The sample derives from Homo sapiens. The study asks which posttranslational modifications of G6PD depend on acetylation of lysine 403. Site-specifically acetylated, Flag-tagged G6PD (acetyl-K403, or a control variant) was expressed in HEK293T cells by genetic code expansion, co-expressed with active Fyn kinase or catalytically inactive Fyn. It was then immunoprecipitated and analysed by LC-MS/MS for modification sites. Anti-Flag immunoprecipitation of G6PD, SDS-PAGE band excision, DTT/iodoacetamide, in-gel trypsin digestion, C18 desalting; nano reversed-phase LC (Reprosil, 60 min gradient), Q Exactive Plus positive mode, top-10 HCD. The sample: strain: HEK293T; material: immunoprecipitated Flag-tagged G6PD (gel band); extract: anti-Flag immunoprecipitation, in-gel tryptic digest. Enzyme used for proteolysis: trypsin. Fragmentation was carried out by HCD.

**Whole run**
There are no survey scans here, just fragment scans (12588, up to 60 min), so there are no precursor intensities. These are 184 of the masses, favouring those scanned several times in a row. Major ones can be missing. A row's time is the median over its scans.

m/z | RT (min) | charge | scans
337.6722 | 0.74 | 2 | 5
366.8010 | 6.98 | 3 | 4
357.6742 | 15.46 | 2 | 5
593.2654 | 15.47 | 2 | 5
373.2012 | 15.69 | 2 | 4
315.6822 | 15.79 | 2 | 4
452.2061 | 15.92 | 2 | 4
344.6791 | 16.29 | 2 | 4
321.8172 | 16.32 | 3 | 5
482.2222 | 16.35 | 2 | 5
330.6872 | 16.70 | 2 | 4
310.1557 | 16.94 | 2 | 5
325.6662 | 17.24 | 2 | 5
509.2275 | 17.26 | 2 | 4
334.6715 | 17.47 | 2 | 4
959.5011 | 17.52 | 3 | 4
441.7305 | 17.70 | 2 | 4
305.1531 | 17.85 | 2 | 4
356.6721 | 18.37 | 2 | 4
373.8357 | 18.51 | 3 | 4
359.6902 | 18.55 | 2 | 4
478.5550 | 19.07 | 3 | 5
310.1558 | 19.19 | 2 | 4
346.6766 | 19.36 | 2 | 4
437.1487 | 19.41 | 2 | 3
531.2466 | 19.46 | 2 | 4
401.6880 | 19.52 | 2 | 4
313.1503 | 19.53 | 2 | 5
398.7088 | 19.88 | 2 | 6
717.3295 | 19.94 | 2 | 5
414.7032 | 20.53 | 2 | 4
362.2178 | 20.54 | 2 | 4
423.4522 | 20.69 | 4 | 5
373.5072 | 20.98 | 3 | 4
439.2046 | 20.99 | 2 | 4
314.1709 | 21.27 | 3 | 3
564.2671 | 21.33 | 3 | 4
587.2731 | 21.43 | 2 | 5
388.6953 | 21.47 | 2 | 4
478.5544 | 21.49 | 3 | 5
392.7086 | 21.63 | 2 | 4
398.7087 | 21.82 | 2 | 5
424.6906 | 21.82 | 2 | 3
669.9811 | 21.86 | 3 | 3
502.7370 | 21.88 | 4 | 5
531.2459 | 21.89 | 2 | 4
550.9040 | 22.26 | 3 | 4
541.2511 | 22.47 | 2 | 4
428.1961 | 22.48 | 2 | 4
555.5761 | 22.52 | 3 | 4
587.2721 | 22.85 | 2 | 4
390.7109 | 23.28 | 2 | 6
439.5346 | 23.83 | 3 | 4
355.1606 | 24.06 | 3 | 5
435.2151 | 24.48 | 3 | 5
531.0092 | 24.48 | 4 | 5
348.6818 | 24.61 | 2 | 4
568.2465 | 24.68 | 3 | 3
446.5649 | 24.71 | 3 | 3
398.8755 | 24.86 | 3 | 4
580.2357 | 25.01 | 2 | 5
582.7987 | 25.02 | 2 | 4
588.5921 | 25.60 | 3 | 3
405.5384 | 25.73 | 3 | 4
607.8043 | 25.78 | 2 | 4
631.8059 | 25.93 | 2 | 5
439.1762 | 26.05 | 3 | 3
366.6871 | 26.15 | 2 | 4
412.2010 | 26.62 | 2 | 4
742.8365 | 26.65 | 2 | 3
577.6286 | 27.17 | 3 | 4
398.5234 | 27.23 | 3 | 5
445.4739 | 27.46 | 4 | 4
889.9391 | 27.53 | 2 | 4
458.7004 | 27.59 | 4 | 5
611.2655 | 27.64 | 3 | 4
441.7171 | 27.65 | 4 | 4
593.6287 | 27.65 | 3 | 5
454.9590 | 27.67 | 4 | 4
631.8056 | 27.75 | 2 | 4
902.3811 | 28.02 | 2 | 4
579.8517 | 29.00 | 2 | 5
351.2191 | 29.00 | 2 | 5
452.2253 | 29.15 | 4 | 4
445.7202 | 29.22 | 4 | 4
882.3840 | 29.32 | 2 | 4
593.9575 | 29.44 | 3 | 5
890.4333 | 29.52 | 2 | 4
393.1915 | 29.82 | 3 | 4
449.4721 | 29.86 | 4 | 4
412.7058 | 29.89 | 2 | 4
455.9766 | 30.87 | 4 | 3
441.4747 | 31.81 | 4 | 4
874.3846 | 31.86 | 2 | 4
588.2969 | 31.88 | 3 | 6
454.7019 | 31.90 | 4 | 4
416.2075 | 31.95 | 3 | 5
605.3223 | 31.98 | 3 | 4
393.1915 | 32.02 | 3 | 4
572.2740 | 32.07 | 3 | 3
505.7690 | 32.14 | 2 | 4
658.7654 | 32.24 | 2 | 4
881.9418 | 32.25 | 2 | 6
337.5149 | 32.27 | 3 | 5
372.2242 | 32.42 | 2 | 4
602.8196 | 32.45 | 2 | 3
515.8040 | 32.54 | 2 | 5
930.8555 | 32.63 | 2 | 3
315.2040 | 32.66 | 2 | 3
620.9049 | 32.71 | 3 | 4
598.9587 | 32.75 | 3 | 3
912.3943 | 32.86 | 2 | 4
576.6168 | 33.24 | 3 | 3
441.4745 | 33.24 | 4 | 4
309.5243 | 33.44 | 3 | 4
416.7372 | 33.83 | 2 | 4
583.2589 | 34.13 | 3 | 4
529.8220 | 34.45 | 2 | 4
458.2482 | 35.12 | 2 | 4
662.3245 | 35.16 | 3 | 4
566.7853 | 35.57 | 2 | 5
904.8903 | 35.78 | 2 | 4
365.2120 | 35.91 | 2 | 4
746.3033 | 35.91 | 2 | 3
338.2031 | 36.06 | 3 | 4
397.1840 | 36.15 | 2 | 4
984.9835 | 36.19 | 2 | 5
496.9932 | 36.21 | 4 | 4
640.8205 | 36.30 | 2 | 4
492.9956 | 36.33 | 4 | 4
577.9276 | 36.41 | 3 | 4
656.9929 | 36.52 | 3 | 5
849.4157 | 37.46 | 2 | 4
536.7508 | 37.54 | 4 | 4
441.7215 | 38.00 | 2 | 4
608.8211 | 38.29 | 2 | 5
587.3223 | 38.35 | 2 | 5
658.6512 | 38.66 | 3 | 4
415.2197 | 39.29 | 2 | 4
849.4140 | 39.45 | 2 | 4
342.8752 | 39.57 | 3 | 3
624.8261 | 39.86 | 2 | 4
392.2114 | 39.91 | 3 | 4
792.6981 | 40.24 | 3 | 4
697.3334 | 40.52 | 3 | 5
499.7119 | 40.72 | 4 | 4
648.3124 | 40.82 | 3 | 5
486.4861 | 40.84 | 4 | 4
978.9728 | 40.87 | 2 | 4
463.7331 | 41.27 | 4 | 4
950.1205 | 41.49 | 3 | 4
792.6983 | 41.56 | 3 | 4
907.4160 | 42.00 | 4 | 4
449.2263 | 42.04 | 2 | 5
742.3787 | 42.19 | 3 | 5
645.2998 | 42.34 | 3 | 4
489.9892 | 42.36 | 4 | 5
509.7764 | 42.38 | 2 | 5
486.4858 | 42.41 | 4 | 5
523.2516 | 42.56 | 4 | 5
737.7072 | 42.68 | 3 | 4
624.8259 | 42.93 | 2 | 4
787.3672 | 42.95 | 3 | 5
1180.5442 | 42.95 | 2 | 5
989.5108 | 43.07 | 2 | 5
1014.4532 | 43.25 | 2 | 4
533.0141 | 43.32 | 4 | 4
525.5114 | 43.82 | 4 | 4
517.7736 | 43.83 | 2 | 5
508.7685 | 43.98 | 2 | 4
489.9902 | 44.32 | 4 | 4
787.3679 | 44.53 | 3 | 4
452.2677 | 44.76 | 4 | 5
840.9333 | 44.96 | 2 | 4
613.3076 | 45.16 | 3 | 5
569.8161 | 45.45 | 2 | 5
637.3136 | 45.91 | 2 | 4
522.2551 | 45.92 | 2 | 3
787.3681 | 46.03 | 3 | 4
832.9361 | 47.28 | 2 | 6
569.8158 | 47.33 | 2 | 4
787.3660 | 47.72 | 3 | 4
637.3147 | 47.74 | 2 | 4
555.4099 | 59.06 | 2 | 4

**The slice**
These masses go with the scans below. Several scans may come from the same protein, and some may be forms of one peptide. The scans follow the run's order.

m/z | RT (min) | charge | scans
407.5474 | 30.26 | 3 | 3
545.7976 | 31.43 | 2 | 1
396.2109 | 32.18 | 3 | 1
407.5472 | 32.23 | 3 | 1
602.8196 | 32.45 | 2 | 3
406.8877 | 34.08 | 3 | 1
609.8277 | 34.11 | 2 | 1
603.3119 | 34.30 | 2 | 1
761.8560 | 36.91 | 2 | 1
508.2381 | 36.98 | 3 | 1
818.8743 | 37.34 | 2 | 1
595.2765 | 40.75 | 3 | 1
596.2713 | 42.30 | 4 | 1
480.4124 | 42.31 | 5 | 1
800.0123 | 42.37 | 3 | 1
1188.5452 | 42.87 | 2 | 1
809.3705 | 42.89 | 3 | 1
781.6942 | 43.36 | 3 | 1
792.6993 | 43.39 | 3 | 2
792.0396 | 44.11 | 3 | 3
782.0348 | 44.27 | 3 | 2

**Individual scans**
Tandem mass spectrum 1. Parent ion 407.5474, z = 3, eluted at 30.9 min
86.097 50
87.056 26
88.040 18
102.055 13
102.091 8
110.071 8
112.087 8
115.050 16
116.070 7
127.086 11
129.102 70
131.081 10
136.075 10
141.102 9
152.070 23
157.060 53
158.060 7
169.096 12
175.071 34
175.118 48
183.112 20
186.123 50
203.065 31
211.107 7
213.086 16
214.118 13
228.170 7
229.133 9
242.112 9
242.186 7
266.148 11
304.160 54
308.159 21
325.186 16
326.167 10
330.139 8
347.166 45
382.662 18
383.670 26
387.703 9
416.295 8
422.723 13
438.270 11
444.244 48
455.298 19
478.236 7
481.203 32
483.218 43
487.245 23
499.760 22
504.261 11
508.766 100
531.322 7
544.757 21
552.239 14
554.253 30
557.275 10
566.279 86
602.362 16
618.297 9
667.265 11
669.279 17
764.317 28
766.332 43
Peptide: none found

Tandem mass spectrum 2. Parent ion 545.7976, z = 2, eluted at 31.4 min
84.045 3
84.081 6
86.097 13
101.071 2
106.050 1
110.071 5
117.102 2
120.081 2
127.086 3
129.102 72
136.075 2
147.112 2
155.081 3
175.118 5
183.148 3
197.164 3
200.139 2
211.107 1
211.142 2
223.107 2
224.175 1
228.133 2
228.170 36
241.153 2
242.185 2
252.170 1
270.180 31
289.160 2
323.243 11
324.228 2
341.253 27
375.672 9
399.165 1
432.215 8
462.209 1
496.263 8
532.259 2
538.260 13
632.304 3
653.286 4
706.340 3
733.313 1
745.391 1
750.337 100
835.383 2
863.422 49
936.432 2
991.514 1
Peptide: VKLPDAYER
Confidence: firm
Source protein: Glucose-6-phosphate 1-dehydrogenase (G6PD, P11413)
Fragment matches: {"84.045": "Imm-E-H2O", "84.081": "Imm-K-NH3", "86.097": "Imm-L/I", "136.075": "Imm-Y", "175.118": "y1", "211.142": "b2-NH3", "228.170": "b2", "242.185": "int. KL", "323.243": "b3-H2O", "324.228": "b3-NH3", "341.253": "b3", "375.672": "y6++", "432.215": "y7++", "496.263": "y8++", "538.260": "y4", "653.286": "y5", "733.313": "y6-NH3", "750.337": "y6", "863.422": "y7", "991.514": "y8"}

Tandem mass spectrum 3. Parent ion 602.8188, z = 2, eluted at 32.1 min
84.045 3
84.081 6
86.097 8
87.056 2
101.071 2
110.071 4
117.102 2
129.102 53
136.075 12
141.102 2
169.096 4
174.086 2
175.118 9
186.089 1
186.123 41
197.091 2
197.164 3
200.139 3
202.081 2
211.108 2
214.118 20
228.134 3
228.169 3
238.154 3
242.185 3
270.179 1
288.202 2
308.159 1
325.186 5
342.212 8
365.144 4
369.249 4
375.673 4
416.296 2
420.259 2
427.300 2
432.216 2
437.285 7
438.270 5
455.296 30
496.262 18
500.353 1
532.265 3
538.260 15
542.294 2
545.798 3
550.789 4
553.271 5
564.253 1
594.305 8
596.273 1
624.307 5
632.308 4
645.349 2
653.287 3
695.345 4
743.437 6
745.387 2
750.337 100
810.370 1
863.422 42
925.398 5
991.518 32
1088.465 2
Relative to scan 2, this peptide measures about 114.04 Da heavier. Recurring here: that scan's y4, y5, y6, y6++, y7, y7++, y8 and y8++. Moved by the same mass: scan 2's b2 to 342.212 (b3 here), b3 to 455.296 (b4 here).
Peptide: NVKLPDAYER
Confidence: firm
Source protein: Glucose-6-phosphate 1-dehydrogenase (G6PD, P11413)
Fragment matches: {"84.045": "Imm-E-H2O", "84.081": "Imm-K-NH3", "86.097": "Imm-L/I", "87.056": "a1", "136.075": "Imm-Y", "175.118": "y1", "186.123": "a2", "197.091": "b2-NH3", "214.118": "b2", "228.169": "int. VK", "242.185": "int. KL", "325.186": "b3-NH3", "342.212": "b3", "375.673": "y6++", "427.300": "a4", "432.216": "y7++", "437.285": "b4-H2O", "438.270": "b4-NH3", "455.296": "b4", "496.262": "y8++", "538.260": "y4", "545.798": "y9++", "594.305": "p-NH3++", "653.287": "y5", "750.337": "y6", "863.422": "y7", "991.518": "y8"}
Probable co-eluting peptide: NSYVAGQYDDAASYQR, 3+, precursor 603.27. Ions: b2 202.081, b3 365.144, y4 553.271, y5 624.307, y6 695.345, y7 810.370, y8 925.398, y9 1088.465

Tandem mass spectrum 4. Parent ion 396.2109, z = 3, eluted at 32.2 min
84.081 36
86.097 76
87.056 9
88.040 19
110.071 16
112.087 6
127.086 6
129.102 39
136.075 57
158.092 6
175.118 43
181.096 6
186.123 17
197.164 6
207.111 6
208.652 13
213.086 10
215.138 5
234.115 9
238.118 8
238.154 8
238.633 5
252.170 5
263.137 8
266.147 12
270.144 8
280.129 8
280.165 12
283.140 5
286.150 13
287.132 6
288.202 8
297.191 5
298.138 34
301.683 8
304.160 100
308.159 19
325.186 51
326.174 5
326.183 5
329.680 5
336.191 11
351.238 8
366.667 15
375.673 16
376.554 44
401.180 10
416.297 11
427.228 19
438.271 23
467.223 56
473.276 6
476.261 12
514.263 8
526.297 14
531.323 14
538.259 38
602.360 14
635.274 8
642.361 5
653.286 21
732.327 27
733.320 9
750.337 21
Peptide: none found

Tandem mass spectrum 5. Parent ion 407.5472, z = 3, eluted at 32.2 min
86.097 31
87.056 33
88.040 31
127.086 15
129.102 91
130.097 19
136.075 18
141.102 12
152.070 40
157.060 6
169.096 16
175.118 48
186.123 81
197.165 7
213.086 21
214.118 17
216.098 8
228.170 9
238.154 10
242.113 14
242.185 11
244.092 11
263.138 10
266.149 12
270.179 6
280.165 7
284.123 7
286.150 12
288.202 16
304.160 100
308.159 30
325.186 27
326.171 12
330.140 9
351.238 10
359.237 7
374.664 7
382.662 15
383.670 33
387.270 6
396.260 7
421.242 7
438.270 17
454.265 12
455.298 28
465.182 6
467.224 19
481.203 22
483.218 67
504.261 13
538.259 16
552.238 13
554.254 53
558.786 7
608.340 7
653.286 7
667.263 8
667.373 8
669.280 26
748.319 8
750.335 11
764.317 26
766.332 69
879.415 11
Peptide: no reliable match

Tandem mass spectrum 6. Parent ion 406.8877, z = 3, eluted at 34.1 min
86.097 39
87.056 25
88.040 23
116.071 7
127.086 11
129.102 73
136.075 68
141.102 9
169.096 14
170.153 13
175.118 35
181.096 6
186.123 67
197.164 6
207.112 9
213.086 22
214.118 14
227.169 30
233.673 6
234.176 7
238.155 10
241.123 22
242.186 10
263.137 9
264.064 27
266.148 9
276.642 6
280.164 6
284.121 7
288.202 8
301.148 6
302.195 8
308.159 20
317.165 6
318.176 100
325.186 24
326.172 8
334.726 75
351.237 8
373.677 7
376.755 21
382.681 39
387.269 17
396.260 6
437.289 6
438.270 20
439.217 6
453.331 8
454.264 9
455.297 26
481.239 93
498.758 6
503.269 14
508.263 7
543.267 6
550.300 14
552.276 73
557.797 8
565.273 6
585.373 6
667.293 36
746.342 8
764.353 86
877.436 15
Against scan 3, this peptide measures about 14.02 Da heavier. Recurring here: that scan's b2, b4 and y1. Shifted by that mass, divided by the ion's charge: scan 3's y4 to 552.276, y6 to 764.353, y6++ to 382.681, y7 to 877.436, y7++ to 439.217.
Peptide: NVKLPDAYE(+14.02)R
Confidence: good
Source protein: Glucose-6-phosphate 1-dehydrogenase (G6PD, P11413)
Fragment matches: {"86.097": "Imm-L/I", "87.056": "a1", "88.040": "Imm-D", "136.075": "Imm-Y", "175.118": "y1", "186.123": "a2", "213.086": "int. PD", "214.118": "b2", "241.123": "y3++", "242.186": "int. KL", "276.642": "y4++", "284.121": "int. PDA", "301.148": "y2-NH3", "318.176": "y2", "325.186": "b3-NH3", "326.172": "int. LPD", "373.677": "y6-H2O++", "382.681": "y6++", "437.289": "b4-H2O", "438.270": "b4-NH3", "439.217": "y7++", "454.264": "int. KLPD", "455.297": "b4", "481.239": "y3", "503.269": "y8++", "552.276": "y4", "746.342": "y6-H2O", "764.353": "y6", "877.436": "y7"}

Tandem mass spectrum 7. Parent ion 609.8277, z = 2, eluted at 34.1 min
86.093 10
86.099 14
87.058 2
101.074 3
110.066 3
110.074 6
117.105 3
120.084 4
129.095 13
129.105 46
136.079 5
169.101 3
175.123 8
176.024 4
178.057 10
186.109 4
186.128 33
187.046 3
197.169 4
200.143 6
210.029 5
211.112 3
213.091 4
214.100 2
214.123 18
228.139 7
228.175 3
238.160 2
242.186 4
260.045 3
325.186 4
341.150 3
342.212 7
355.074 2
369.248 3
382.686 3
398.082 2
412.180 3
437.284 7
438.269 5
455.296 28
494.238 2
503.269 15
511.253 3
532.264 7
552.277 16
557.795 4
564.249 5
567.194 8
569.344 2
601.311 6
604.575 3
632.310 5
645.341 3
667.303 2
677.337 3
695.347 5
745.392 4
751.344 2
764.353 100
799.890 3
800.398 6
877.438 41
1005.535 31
Same neutral mass as scan 6, in a different charge state and at about the same time. The peaks in common include that scan's b4, y4, y6, y6++, y7 and y8++.
Peptide: NVKLPDAYE(+14.02)R
Confidence: good
Source protein: Glucose-6-phosphate 1-dehydrogenase (G6PD, P11413)
Fragment matches: {"242.186": "int. KL", "325.186": "b3-NH3", "342.212": "b3", "382.686": "y6++", "437.284": "b4-H2O", "438.269": "b4-NH3", "455.296": "b4", "503.269": "y8++", "552.277": "y4", "601.311": "p-NH3++", "667.303": "y5", "764.353": "y6", "877.438": "y7", "1005.535": "y8"}

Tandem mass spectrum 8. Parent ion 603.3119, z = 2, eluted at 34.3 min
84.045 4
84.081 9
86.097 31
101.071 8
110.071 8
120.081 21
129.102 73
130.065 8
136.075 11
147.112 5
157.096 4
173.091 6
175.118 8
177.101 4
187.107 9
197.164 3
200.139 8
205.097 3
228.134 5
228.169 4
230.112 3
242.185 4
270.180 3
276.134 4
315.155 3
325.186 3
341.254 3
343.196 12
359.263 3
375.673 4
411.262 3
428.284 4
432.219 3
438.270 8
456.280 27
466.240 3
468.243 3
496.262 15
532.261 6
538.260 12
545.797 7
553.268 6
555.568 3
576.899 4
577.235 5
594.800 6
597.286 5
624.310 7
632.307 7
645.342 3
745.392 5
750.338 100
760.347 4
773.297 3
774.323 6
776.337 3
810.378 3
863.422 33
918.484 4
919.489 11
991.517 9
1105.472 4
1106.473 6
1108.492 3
Compared with scan 3, the neutral mass is about 0.99 Da heavier. Recurring here: scan 3's y4, y6, y6++, y7, y7++, y8, y8++ and y9++. Moved by the same mass: scan 3's b3 to 343.196, b4 to 456.280.
Peptide: N(+0.98)VKLPDAYER
Confidence: firm
Source protein: Glucose-6-phosphate 1-dehydrogenase (G6PD, P11413)
Fragment matches: {"84.045": "Imm-E-H2O", "84.081": "Imm-K-NH3", "86.097": "Imm-L/I", "136.075": "Imm-Y", "175.118": "y1", "187.107": "a2", "228.169": "int. VK", "242.185": "int. KL", "325.186": "b3-H2O", "341.254": "int. VKL", "343.196": "b3", "375.673": "y6++", "428.284": "a4", "432.219": "y7++", "438.270": "b4-H2O", "456.280": "b4", "496.262": "y8++", "538.260": "y4", "545.797": "y9++", "594.800": "p-NH3++", "750.338": "y6", "863.422": "y7", "991.517": "y8"}

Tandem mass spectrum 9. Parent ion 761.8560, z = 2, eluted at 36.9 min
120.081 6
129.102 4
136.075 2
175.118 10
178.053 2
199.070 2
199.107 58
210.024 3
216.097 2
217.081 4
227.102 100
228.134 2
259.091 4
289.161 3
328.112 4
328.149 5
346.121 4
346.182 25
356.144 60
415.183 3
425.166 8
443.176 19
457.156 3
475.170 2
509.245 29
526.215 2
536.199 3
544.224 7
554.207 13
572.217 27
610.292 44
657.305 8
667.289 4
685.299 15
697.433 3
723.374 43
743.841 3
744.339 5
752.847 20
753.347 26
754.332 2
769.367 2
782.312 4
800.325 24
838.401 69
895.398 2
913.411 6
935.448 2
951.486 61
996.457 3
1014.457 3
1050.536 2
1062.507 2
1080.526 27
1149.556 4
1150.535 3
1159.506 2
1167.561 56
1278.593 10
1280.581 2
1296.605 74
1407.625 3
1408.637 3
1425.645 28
Peptide: PEESELDLTYGNR
Confidence: firm
Source protein: Glucose-6-phosphate 1-dehydrogenase (G6PD, P11413)
Fragment matches: {"136.075": "Imm-Y", "175.118": "y1", "199.070": "int. ES-H2O", "199.107": "a2", "217.081": "int. ES", "227.102": "b2", "259.091": "int. EE", "289.161": "y2", "328.112": "int. EES-H2O", "328.149": "a3", "346.121": "int. EES", "346.182": "y3", "356.144": "b3", "415.183": "a4", "425.166": "b4-H2O", "443.176": "b4", "509.245": "y4", "544.224": "a5", "554.207": "b5-H2O", "572.217": "b5", "610.292": "y5", "657.305": "a6", "667.289": "b6-H2O", "685.299": "b6", "723.374": "y6", "752.847": "p-H2O++", "753.347": "p-H2O++ isotope", "782.312": "b7-H2O", "800.325": "b7", "838.401": "y7", "895.398": "b8-H2O", "913.411": "b8", "951.486": "y8", "996.457": "b9-H2O", "1014.457": "b9", "1062.507": "y9-H2O", "1080.526": "y9", "1149.556": "y10-H2O", "1150.535": "y10-NH3", "1159.506": "b10-H2O", "1167.561": "y10", "1278.593": "y11-H2O", "1296.605": "y11", "1407.625": "y12-H2O", "1408.637": "y12-H2O isotope", "1425.645": "y12"}

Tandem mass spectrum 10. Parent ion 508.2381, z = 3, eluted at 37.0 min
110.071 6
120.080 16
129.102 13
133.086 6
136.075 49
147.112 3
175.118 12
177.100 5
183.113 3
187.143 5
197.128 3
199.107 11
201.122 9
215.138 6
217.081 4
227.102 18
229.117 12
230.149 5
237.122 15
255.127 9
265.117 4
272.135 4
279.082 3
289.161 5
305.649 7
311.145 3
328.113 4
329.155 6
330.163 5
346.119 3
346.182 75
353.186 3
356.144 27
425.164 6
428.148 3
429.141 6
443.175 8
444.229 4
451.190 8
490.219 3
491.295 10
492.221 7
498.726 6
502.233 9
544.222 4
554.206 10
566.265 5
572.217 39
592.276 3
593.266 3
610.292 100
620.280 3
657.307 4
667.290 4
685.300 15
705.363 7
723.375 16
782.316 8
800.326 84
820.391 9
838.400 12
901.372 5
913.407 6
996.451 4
The same neutral mass as scan 9, at another charge and at about the same time. Recurring here: scan 9's b7, b8, y1, y2, y3, y5, y6 and y7.
Peptide: PEESELDLTYGNR
Confidence: firm
Source protein: Glucose-6-phosphate 1-dehydrogenase (G6PD, P11413)
Fragment matches: {"136.075": "Imm-Y", "175.118": "y1", "187.143": "int. LT-CO", "197.128": "int. LT-H2O", "199.107": "a2", "201.122": "int. LD-CO", "215.138": "int. LT", "217.081": "int. ES", "227.102": "b2", "229.117": "int. LD", "237.122": "int. TY-CO", "255.127": "y4++", "265.117": "int. TY", "272.135": "y2-NH3", "289.161": "y2", "305.649": "y5++", "329.155": "y3-NH3", "330.163": "int. SEL", "346.182": "y3", "353.186": "y6-H2O++", "356.144": "b3", "425.164": "b4-H2O", "443.175": "b4", "492.221": "y4-NH3", "502.233": "p-H2O+++", "544.222": "a5", "554.206": "b5-H2O", "572.217": "b5", "592.276": "y5-H2O", "593.266": "y5-NH3", "610.292": "y5", "657.307": "a6", "667.290": "b6-H2O", "685.300": "b6", "705.363": "y6-H2O", "723.375": "y6", "782.316": "b7-H2O", "800.326": "b7", "820.391": "y7-H2O", "838.400": "y7", "913.407": "b8", "996.451": "b9-H2O"}

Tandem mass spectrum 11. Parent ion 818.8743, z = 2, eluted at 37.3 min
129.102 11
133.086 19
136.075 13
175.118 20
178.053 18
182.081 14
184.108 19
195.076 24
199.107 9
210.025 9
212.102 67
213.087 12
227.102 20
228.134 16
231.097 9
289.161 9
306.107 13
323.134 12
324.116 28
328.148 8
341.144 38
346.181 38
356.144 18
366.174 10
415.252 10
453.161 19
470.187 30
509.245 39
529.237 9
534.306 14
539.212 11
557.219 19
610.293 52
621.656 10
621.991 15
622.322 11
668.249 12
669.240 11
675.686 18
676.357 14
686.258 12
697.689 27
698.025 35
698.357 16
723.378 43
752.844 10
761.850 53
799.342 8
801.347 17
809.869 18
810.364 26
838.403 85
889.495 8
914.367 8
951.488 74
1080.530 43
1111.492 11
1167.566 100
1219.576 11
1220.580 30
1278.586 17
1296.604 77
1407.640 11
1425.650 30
Compared with scan 9, the neutral mass is about 114.04 Da heavier. Recurring here: that scan's y5, y6, y7, y8, y9, y10, y11 and y12. Moved by the same mass: scan 9's b2 to 341.144 (b3 here), b3 to 470.187 (b4 here), b4 to 557.219 (b5 here), b5 to 686.258 (b6 here), b6 to 799.342 (b7 here).
Peptide: NPEESELDLTYGNR
Confidence: firm
Source protein: Glucose-6-phosphate 1-dehydrogenase (G6PD, P11413)
Fragment matches: {"136.075": "Imm-Y", "175.118": "y1", "184.108": "a2", "195.076": "b2-NH3", "199.107": "int. PE-CO", "212.102": "b2", "227.102": "int. PE", "289.161": "y2", "323.134": "b3-H2O", "324.116": "b3-NH3", "341.144": "b3", "346.181": "y3", "356.144": "int. PEE", "453.161": "b4-NH3", "470.187": "b4", "509.245": "y4", "539.212": "b5-H2O", "557.219": "b5", "610.293": "y5", "668.249": "b6-H2O", "669.240": "b6-NH3", "686.258": "b6", "723.378": "y6", "752.844": "y13-H2O++", "761.850": "y13++", "799.342": "b7", "809.869": "p-H2O++", "810.364": "p-NH3++", "838.403": "y7", "914.367": "b8", "951.488": "y8", "1080.530": "y9", "1167.566": "y10", "1278.586": "y11-H2O", "1296.604": "y11", "1407.640": "y12-H2O", "1425.650": "y12"}

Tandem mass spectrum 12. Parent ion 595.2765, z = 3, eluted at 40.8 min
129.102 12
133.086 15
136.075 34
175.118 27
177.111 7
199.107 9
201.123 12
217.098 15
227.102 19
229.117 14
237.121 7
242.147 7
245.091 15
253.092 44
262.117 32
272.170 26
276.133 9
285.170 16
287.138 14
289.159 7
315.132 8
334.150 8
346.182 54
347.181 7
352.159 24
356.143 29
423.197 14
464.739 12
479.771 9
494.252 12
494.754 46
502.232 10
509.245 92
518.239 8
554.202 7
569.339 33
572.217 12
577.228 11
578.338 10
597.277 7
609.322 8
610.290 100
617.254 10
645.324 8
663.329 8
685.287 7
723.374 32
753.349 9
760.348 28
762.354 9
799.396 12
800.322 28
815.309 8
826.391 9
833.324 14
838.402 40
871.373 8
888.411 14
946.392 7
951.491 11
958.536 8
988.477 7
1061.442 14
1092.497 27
Compared with scan 11, this peptide measures about 147.07 Da heavier. Shared peaks include scan 11's y1, y2, y3, y4, y5, y6, y7 and y8. Moved by the same mass: that scan's b4 to 617.254 (b5 here), b6 to 833.324 (b7 here), b8 to 1061.442 (b9 here).
Peptide: FNPEESELDLTYGNR
Confidence: firm
Source protein: Glucose-6-phosphate 1-dehydrogenase (G6PD, P11413)
Fragment matches: {"136.075": "Imm-Y", "175.118": "y1", "199.107": "int. PE-CO", "201.123": "int. LD-CO", "227.102": "int. PE", "229.117": "int. LD", "245.091": "b2-NH3", "262.117": "b2", "289.159": "y2", "346.182": "y3", "356.143": "int. PEE", "509.245": "y4", "572.217": "int. PEESE", "610.290": "y5", "617.254": "b5", "723.374": "y6", "833.324": "b7", "838.402": "y7", "951.491": "y8", "1061.442": "b9"}

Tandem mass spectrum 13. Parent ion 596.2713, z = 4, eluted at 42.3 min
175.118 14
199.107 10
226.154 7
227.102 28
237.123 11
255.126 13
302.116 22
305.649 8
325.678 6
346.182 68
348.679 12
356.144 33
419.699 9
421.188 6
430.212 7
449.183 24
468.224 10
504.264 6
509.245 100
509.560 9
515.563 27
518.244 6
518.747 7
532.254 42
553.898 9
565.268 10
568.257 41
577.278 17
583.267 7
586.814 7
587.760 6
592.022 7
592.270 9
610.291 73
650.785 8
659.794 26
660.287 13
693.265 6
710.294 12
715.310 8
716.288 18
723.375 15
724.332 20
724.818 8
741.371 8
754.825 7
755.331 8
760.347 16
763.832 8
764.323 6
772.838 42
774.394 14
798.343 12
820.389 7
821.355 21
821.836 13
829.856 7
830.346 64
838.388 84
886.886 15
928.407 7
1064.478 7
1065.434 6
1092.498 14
Relative to scan 12, the neutral mass is about 598.25 Da heavier. The peaks in common include scan 12's y1, y3, y4, y5 and y6.
Peptide: KP(+15.99)GMFFNPEESELDLTYGNR with a sodium ion in place of a proton (+21.982 Da) (unlocalised)
Confidence: tentative
Could also be: KPGM(+15.99)FFNPEESELDLTYGNR plus a sodium ion in place of a proton (+21.982 Da), site not determined - speculative
These differ only in where the modification sits.
Source protein: Glucose-6-phosphate 1-dehydrogenase (G6PD, P11413)
Fragment matches for the leading candidate: {"175.118": "y1", "199.107": "int. PE-CO", "227.102": "int. PE", "255.126": "y4++", "302.116": "int. P(+15.99)GM", "305.649": "y5++", "346.182": "y3", "419.699": "b7++", "430.212": "b4", "449.183": "int. P(+15.99)GMF", "468.224": "b8++", "509.245": "y4", "532.254": "y9-NH3++", "577.278": "b5", "592.022": "p-NH3++++", "592.270": "p-NH3++++ isotope", "610.291": "y5", "650.785": "y11-H2O++", "659.794": "y11++", "710.294": "int. P(+15.99)GMFFN", "715.310": "y12-H2O++", "716.288": "b12++", "723.375": "y6", "763.832": "b13-H2O++", "764.323": "b13-NH3++", "772.838": "b13++", "820.389": "b7-H2O", "821.355": "b7-NH3", "821.836": "b14-NH3++", "829.856": "y14++", "830.346": "b14++", "838.388": "b7", "886.886": "b15++", "928.407": "b16-H2O++", "1064.478": "b9"}

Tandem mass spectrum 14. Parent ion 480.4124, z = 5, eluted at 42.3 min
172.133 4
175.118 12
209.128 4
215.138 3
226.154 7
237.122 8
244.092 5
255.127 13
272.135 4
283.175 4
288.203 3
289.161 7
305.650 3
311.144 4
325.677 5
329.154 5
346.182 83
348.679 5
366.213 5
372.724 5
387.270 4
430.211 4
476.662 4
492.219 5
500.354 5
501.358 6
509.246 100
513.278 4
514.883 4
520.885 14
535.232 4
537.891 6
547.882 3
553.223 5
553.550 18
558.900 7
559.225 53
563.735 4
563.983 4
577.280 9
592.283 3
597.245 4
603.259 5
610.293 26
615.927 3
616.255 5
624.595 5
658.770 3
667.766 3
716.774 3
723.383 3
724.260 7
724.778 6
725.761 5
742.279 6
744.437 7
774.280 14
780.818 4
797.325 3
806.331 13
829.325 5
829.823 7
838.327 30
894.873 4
Compared with scan 12, the neutral mass is about 614.22 Da heavier. Shared peaks include that scan's y1, y2, y3, y4, y5 and y6.
Peptide: KPGM(+15.99)FFNPEESELDLTYGNR plus a calcium ion in place of two protons (+37.947 Da), site not determined
Confidence: fair
Could also be: KP(+15.99)GMFFNPEESELDLTYGNR with a calcium ion in place of two protons (+37.947 Da) (unlocalised) - speculative
These differ only in where the modification sits.
Source protein: Glucose-6-phosphate 1-dehydrogenase (G6PD, P11413)
Fragment matches for the leading candidate: {"175.118": "y1", "209.128": "b2-NH3", "215.138": "int. LT", "226.154": "b2", "255.127": "y4++", "272.135": "y2-NH3", "283.175": "b3", "289.161": "y2", "305.650": "y5++", "329.154": "y3-NH3", "346.182": "y3", "366.213": "b4-CH4SO", "430.211": "b4", "492.219": "y4-NH3", "509.246": "y4", "513.278": "b5-CH4SO", "577.280": "b5", "592.283": "y5-H2O", "603.259": "y10++", "610.293": "y5", "658.770": "y11-H2O++", "723.383": "y6", "780.818": "y13++", "829.325": "b14-H2O++", "829.823": "b14-NH3++", "838.327": "b14++", "894.873": "b15++"}

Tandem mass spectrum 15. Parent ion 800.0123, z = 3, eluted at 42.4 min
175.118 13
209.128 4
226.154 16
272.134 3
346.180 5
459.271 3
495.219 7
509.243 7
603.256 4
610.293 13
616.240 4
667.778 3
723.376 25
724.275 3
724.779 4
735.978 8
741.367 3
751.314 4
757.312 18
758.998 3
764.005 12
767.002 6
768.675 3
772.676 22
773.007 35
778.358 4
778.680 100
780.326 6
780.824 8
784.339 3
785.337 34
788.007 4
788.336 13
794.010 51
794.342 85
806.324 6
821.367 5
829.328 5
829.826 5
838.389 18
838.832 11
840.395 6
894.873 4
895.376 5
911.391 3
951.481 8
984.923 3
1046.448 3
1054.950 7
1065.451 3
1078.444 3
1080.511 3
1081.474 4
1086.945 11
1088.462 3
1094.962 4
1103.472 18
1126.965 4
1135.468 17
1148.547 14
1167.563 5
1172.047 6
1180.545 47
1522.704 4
Compared with scan 12, the neutral mass is about 614.21 Da heavier. Recurring here: scan 12's y1, y3, y4, y5, y6 and y8.
Peptide: KPGM(+15.99)FFNPEESELDLTYGNR, carrying a calcium ion in place of two protons (+37.947 Da) at an undetermined site
Confidence: fair
Could also be: KP(+15.99)GMFFNPEESELDLTYGNR, carrying a calcium ion in place of two protons (+37.947 Da) at an undetermined site - speculative
These differ only in where the modification sits.
Source protein: Glucose-6-phosphate 1-dehydrogenase (G6PD, P11413)
Fragment matches for the leading candidate: {"175.118": "y1", "209.128": "b2-NH3", "226.154": "b2", "272.134": "y2-NH3", "346.180": "y3", "509.243": "y4", "610.293": "y5", "616.240": "b10++", "667.778": "y11++", "723.376": "y6", "724.275": "b12++", "724.779": "b12++ isotope", "757.312": "y19+++", "778.680": "p-CH4SO+++", "780.824": "b13++", "794.010": "p-H2O+++", "794.342": "p-NH3+++", "821.367": "b7-NH3", "829.328": "b14-H2O++", "829.826": "b14-NH3++", "838.389": "b7", "894.873": "b15++", "895.376": "b15++ isotope", "911.391": "y15++", "951.481": "y8", "984.923": "y16++", "1046.448": "b18-H2O++", "1054.950": "y18-CH4SO++", "1078.444": "y18-NH3++", "1080.511": "y9", "1086.945": "y18++", "1103.472": "b19-H2O++", "1126.965": "y19-NH3++", "1135.468": "y19++", "1167.563": "y10"}

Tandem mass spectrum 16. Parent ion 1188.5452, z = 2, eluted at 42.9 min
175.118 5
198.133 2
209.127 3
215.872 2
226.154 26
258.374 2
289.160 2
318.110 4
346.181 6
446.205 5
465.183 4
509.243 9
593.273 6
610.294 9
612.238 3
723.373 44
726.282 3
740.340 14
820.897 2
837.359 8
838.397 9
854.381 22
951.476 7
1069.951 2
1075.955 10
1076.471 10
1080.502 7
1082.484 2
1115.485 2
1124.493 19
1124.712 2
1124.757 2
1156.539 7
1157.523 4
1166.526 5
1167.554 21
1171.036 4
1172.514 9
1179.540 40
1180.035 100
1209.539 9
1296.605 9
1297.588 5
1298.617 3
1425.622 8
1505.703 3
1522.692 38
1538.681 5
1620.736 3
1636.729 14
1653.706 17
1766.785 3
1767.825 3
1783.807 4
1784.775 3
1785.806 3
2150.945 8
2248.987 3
Against scan 12, this peptide measures about 592.27 Da heavier. Recurring here: scan 12's y1, y2, y3, y4, y5, y6, y7 and y8. Shifted by that mass: that scan's b2 to 854.381 (b7 here), b9 to 1653.706 (b14 here).
Peptide: KPGM(+31.99)FFNPEESELDLTYGNR
Confidence: good
Source protein: Glucose-6-phosphate 1-dehydrogenase (G6PD, P11413)
Fragment matches: {"175.118": "y1", "209.127": "b2-NH3", "226.154": "b2", "289.160": "y2", "318.110": "int. PGM(+31.99)", "346.181": "y3", "446.205": "b4", "509.243": "y4", "593.273": "b5", "610.294": "y5", "723.373": "y6", "740.340": "b6", "837.359": "b7-NH3", "838.397": "y7", "854.381": "b7", "951.476": "y8", "1075.955": "y18++", "1115.485": "y19-H2O++", "1124.493": "y19++", "1167.554": "y10", "1179.540": "p-H2O++", "1180.035": "p-NH3++", "1296.605": "y11", "1522.692": "y13", "1538.681": "b13", "1636.729": "y14", "1653.706": "b14", "1766.785": "b15", "1783.807": "y15", "2150.945": "y18"}

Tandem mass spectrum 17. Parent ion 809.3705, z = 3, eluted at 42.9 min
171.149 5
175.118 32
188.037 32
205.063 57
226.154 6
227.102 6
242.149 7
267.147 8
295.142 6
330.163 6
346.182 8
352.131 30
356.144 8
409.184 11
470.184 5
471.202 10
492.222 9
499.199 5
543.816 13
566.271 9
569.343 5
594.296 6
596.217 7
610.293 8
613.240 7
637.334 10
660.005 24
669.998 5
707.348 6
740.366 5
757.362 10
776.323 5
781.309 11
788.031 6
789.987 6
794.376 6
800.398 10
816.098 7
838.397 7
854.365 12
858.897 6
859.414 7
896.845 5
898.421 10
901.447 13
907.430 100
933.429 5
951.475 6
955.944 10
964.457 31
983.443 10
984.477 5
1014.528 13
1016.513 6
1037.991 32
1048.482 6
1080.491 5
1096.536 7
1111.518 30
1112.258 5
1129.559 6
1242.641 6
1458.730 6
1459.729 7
Peptide: GM(+15.99)FFNPEESELDLTYGNRYK
Confidence: firm
Source protein: Glucose-6-phosphate 1-dehydrogenase (G6PD, P11413)
Fragment matches: {"205.063": "b2", "227.102": "int. PE", "267.147": "int. FF-CO", "295.142": "int. FF", "330.163": "int. SEL", "352.131": "b3", "356.144": "int. PEE", "409.184": "int. FFN", "470.184": "int. NPEE", "471.202": "a4", "499.199": "b4", "596.217": "b5-NH3", "613.240": "b5", "637.334": "y5", "788.031": "p-CH4SO+++", "794.376": "y13++", "800.398": "y6", "858.897": "y14++", "898.421": "y15-H2O++", "901.447": "y7", "907.430": "y15++", "955.944": "y16-NH3++", "964.457": "y16++", "1014.528": "y8", "1037.991": "y17++", "1111.518": "y18++", "1129.559": "y9", "1242.641": "y10", "1458.730": "y12", "1459.729": "y12 isotope"}

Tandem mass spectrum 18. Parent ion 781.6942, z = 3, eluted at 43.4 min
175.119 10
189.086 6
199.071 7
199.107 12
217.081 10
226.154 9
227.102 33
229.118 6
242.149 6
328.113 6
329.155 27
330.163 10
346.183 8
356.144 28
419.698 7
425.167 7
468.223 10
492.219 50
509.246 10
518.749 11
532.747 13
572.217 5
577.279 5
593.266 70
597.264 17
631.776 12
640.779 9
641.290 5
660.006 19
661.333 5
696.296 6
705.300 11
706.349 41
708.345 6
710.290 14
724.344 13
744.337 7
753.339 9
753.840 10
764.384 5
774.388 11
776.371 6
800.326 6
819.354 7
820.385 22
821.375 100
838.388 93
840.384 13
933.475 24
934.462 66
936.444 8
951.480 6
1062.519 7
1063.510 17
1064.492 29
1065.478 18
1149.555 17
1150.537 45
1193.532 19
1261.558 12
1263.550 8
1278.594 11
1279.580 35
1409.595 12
Peptide: none found

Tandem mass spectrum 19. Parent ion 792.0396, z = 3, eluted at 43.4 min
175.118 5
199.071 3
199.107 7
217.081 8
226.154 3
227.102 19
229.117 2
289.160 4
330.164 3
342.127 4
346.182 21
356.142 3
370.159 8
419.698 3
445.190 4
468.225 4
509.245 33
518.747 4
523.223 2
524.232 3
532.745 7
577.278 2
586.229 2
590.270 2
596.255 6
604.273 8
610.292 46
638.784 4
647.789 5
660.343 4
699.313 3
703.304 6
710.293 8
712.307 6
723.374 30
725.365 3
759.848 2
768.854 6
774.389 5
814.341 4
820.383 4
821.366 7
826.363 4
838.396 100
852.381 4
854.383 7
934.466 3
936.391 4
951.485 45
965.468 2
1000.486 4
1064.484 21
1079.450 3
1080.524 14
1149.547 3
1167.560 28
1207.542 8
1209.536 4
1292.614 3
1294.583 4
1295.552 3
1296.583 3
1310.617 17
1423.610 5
Relative to scan 16, this peptide measures about 1.98 Da lighter. Shared peaks include scan 16's y1, y2, y3, y4, y5, y6, y8 and y10.
Peptide: KPGM(+15.99)FFNPEE(+14.02)SELDLTYGNR
Confidence: tentative
Could also be: KP(+15.99)GMFFNPEE(+14.02)SELDLTYGNR - speculative
These differ only in where the modification sits.
Source protein: Glucose-6-phosphate 1-dehydrogenase (G6PD, P11413)
Fragment matches for the leading candidate: {"175.118": "y1", "199.071": "int. SE-H2O", "199.107": "int. PE-CO", "217.081": "int. SE", "226.154": "b2", "227.102": "int. PE", "229.117": "int. LD", "289.160": "y2", "330.164": "int. SEL", "346.182": "y3", "370.159": "int. PEE(+14.02)", "419.698": "b7++", "445.190": "int. SELD", "468.225": "b8++", "509.245": "y4", "524.232": "b9-NH3++", "532.745": "b9++", "577.278": "b5", "586.229": "int. PEE(+14.02)SE", "596.255": "int. PGM(+15.99)FF", "604.273": "b10++", "610.292": "y5", "638.784": "b11-H2O++", "647.789": "b11++", "699.313": "int. PEE(+14.02)SEL", "703.304": "b12-H2O++", "710.293": "int. PGM(+15.99)FFN", "712.307": "b12++", "723.374": "y6", "759.848": "b13-H2O++", "768.854": "b13++", "774.389": "b7-CH4SO", "820.383": "b7-H2O", "821.366": "b7-NH3", "826.363": "b14++", "838.396": "b7", "934.466": "y8-NH3", "951.485": "y8", "1000.486": "b9-CH4SO", "1064.484": "b9", "1080.524": "y9", "1149.547": "y10-H2O", "1167.560": "y10", "1207.542": "b10", "1292.614": "y11-H2O", "1294.583": "b11", "1310.617": "y11", "1423.610": "b12"}

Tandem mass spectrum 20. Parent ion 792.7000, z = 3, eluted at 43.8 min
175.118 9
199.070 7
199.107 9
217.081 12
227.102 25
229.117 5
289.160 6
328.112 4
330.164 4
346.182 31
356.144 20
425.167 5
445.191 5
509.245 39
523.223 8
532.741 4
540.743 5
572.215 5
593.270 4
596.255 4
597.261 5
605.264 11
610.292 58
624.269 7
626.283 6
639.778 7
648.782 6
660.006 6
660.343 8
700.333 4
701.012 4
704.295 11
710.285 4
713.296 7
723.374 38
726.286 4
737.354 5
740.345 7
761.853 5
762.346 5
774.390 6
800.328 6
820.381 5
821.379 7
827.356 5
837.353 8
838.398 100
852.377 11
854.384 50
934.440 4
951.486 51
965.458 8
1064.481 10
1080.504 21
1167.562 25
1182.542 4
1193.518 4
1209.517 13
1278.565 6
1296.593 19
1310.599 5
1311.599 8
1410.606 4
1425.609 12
Same neutral mass as scan 16, in a different charge state. A modification may sit on another residue here, which would move the fragments between the two sites. Shared peaks include scan 16's y3, y4, y5, y6, y7, y8, y10 and y11.
Peptide: KP(+15.99)GM(+15.99)FFNPEESELDLTYGNR
Confidence: fair
Source protein: Glucose-6-phosphate 1-dehydrogenase (G6PD, P11413), if the peptide is right
Fragment matches: {"175.118": "y1", "199.070": "int. ES-H2O", "199.107": "int. PE-CO", "217.081": "int. ES", "227.102": "int. PE", "229.117": "int. LD", "289.160": "y2", "330.164": "int. SEL", "346.182": "y3", "356.144": "int. PEE", "445.191": "int. SELD", "509.245": "y4", "540.743": "b9++", "572.215": "int. PEESE", "593.270": "b5", "596.255": "b10-H2O++", "605.264": "b10++", "610.292": "y5", "639.778": "b11-H2O++", "648.782": "b11++", "704.295": "b12-H2O++", "713.296": "b12++", "723.374": "y6", "726.286": "int. P(+15.99)GM(+15.99)FFN", "740.345": "b6", "761.853": "y13++", "820.381": "y7-H2O", "821.379": "y7-NH3", "827.356": "b14++", "837.353": "b7-NH3", "838.398": "y7", "854.384": "b7", "951.486": "y8", "1167.562": "y10", "1209.517": "b10", "1296.593": "y11", "1425.609": "b12"}

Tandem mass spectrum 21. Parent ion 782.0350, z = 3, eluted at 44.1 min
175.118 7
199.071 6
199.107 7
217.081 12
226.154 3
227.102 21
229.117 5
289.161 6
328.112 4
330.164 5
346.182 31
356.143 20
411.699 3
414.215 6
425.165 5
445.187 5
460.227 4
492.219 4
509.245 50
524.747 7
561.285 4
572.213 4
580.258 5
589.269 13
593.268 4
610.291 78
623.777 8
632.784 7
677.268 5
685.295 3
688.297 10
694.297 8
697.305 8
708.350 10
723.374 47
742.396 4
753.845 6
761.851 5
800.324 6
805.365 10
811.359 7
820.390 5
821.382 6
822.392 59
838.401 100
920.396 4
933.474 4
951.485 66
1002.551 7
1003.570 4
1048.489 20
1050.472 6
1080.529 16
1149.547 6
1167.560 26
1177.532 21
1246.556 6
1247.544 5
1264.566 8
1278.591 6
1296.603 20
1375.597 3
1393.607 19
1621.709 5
Relative to scan 16, the neutral mass is about 31.99 Da lighter. Shared peaks include that scan's y3, y4, y5, y6, y7, y8, y10 and y11. Moved by the same mass: scan 16's b4 to 414.215, b5 to 561.285, b6 to 708.350, b7 to 822.392, b14 to 1621.709.
Peptide: KPGMFFNPEESELDLTYGNR
Confidence: firm
Source protein: Glucose-6-phosphate 1-dehydrogenase (G6PD, P11413)
Fragment matches: {"175.118": "y1", "199.071": "int. ES-H2O", "199.107": "int. PE-CO", "217.081": "int. ES", "226.154": "b2", "227.102": "int. PE", "229.117": "int. LD", "289.161": "y2", "330.164": "int. SEL", "346.182": "y3", "356.143": "int. PEE", "411.699": "b7++", "414.215": "b4", "445.187": "int. SELD", "460.227": "b8++", "492.219": "y4-NH3", "509.245": "y4", "524.747": "b9++", "561.285": "b5", "572.213": "int. PEESE", "580.258": "b10-H2O++", "589.269": "b10++", "593.268": "y5-NH3", "610.291": "y5", "623.777": "b11-H2O++", "632.784": "b11++", "688.297": "b12-H2O++", "694.297": "int. PGMFFN", "697.305": "b12++", "708.350": "b6", "723.374": "y6", "753.845": "b13++", "761.851": "y13++", "805.365": "b7-NH3", "811.359": "b14++", "820.390": "y7-H2O", "821.382": "y7-NH3", "822.392": "b7", "838.401": "y7", "933.474": "y8-H2O", "951.485": "y8", "1048.489": "b9", "1080.529": "y9", "1149.547": "y10-H2O", "1167.560": "y10", "1177.532": "b10", "1246.556": "b11-H2O", "1247.544": "b11-NH3", "1264.566": "b11", "1278.591": "y11-H2O", "1296.603": "y11", "1375.597": "b12-H2O", "1393.607": "b12", "1621.709": "b14"}

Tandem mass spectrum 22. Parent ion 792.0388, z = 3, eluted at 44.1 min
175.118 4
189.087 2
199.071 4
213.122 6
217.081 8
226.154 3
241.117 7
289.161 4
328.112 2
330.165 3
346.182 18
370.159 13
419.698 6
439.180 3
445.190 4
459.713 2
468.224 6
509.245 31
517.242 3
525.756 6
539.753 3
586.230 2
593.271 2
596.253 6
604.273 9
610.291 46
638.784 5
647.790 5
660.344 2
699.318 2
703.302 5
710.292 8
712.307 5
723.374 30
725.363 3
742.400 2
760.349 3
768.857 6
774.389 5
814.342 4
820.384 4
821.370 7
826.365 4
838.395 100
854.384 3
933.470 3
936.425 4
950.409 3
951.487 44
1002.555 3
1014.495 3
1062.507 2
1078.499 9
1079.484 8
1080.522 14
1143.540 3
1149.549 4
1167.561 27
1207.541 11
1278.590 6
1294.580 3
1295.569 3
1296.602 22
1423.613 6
Compared with scan 21, this peptide measures about 30.01 Da heavier. Shared peaks include scan 21's y3, y4, y5, y6, y8, y9, y10 and y11. Moved by the same mass, divided by the ion's charge: scan 21's b9 to 1078.499, b9++ to 539.753, b10 to 1207.541, b10++ to 604.273, b11 to 1294.580.
Peptide: KPGM(+15.99)FFNPE(+14.02)ESELDLTYGNR
Confidence: tentative
Could also be: KP(+15.99)GMFFNPE(+14.02)ESELDLTYGNR - speculative
These differ only in where the modification sits.
Source protein: Glucose-6-phosphate 1-dehydrogenase (G6PD, P11413)
Fragment matches for the leading candidate: {"175.118": "y1", "189.087": "int. ES-CO", "199.071": "int. ES-H2O", "213.122": "int. PE(+14.02)-CO", "217.081": "int. ES", "226.154": "b2", "241.117": "int. PE(+14.02)", "289.161": "y2", "330.165": "int. SEL", "346.182": "y3", "370.159": "int. PE(+14.02)E", "419.698": "b7++", "445.190": "int. SELD", "459.713": "b8-NH3++", "468.224": "b8++", "509.245": "y4", "539.753": "b9++", "586.230": "int. PE(+14.02)ESE", "593.271": "y5-NH3", "596.253": "int. PGM(+15.99)FF", "604.273": "b10++", "610.291": "y5", "638.784": "b11-H2O++", "647.790": "b11++", "660.344": "b6-CH4SO", "699.318": "int. PE(+14.02)ESEL", "703.302": "b12-H2O++", "710.292": "int. PGM(+15.99)FFN", "712.307": "b12++", "723.374": "y6", "768.857": "b13++", "774.389": "b7-CH4SO", "820.384": "b7-H2O", "821.370": "b7-NH3", "826.365": "b14++", "838.395": "b7", "933.470": "y8-H2O", "951.487": "y8", "1014.495": "b9-CH4SO", "1062.507": "y9-H2O", "1078.499": "b9", "1080.522": "y9", "1143.540": "b10-CH4SO", "1149.549": "y10-H2O", "1167.561": "y10", "1207.541": "b10", "1278.590": "y11-H2O", "1294.580": "b11", "1296.602": "y11", "1423.613": "b12"}

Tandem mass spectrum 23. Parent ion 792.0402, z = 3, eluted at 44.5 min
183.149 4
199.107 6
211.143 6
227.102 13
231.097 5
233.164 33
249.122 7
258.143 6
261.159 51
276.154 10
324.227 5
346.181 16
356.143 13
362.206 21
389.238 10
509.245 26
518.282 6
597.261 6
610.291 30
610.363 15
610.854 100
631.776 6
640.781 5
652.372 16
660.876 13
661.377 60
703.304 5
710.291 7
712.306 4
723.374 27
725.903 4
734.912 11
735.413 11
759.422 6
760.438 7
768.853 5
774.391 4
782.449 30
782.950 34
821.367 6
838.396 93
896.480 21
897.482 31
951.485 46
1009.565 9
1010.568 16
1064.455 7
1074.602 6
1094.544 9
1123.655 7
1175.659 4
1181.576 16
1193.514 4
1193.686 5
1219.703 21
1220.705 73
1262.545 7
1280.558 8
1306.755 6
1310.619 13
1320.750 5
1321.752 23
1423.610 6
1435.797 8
Against scan 21, the neutral mass is about 30.02 Da heavier. Recurring here: that scan's y3, y4, y5, y6 and y8. Moved by the same mass, divided by the ion's charge: that scan's b12 to 1423.610, b12++ to 712.306, b13++ to 768.853.
Peptide: KP(+15.99)GMFFNPEESE(+14.02)LDLTYGNR
Confidence: fair
Could also be: KPGM(+15.99)FFNPEESE(+14.02)LDLTYGNR - speculative
These differ only in where the modification sits.
Source protein: Glucose-6-phosphate 1-dehydrogenase (G6PD, P11413)
Fragment matches for the leading candidate: {"346.181": "y3", "356.143": "int. PEE", "509.245": "y4", "597.261": "b10++", "610.291": "y5", "631.776": "b11-H2O++", "640.781": "b11++", "703.304": "b12-H2O++", "710.291": "int. P(+15.99)GMFFN", "712.306": "b12++", "723.374": "y6", "768.853": "b13++", "821.367": "b7-NH3", "838.396": "b7", "951.485": "y8", "1094.544": "y9", "1181.576": "y10", "1193.514": "b10", "1262.545": "b11-H2O", "1280.558": "b11", "1310.619": "y11", "1423.610": "b12"}

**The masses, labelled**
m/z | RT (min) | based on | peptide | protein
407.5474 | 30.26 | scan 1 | unlabelled | -
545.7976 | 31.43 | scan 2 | VKLPDAYER | G6PD
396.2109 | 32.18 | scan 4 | unlabelled | -
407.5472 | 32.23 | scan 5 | unlabelled | -
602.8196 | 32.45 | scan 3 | NVKLPDAYER | G6PD
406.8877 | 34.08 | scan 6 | NVKLPDAYE(+14.02)R | G6PD
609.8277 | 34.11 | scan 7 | NVKLPDAYE(+14.02)R | G6PD
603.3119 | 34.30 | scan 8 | N(+0.98)VKLPDAYER | G6PD
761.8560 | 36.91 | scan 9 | PEESELDLTYGNR | G6PD
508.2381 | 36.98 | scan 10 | PEESELDLTYGNR | G6PD
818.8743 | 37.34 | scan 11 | NPEESELDLTYGNR | G6PD
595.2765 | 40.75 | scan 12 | FNPEESELDLTYGNR | G6PD
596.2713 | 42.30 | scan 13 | KP(+15.99)GMFFNPEESELDLTYGNR and a sodium ion in place of a proton (+21.982 Da), position not fixed by the fragments (site uncertain) | G6PD
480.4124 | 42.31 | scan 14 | KPGM(+15.99)FFNPEESELDLTYGNR, carrying a calcium ion in place of two protons (+37.947 Da) at an undetermined site (site uncertain) | G6PD
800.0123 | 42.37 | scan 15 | KPGM(+15.99)FFNPEESELDLTYGNR, carrying a calcium ion in place of two protons (+37.947 Da) at an undetermined site (site uncertain) | G6PD
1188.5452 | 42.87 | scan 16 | KPGM(+31.99)FFNPEESELDLTYGNR | G6PD
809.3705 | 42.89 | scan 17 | GM(+15.99)FFNPEESELDLTYGNRYK | G6PD
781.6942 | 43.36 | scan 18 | unlabelled | -
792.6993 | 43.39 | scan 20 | KP(+15.99)GM(+15.99)FFNPEESELDLTYGNR (uncertain) | G6PD, if the peptide is right
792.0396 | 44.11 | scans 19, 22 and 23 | KP(+15.99)GMFFNPEESE(+14.02)LDLTYGNR (site uncertain) | G6PD
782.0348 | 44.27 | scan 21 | KPGMFFNPEESELDLTYGNR | G6PD

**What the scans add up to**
- Scans 2, 3, 6, 7, 8, 9, 10, 11, 12, 13, 14, 15, 16, 17, 19, 21, 22 and 23: 7 peptides of Glucose-6-phosphate 1-dehydrogenase (G6PD, P11413). These scans cover residues 408-439 of its 515 residues. Scan 20 may belong here too.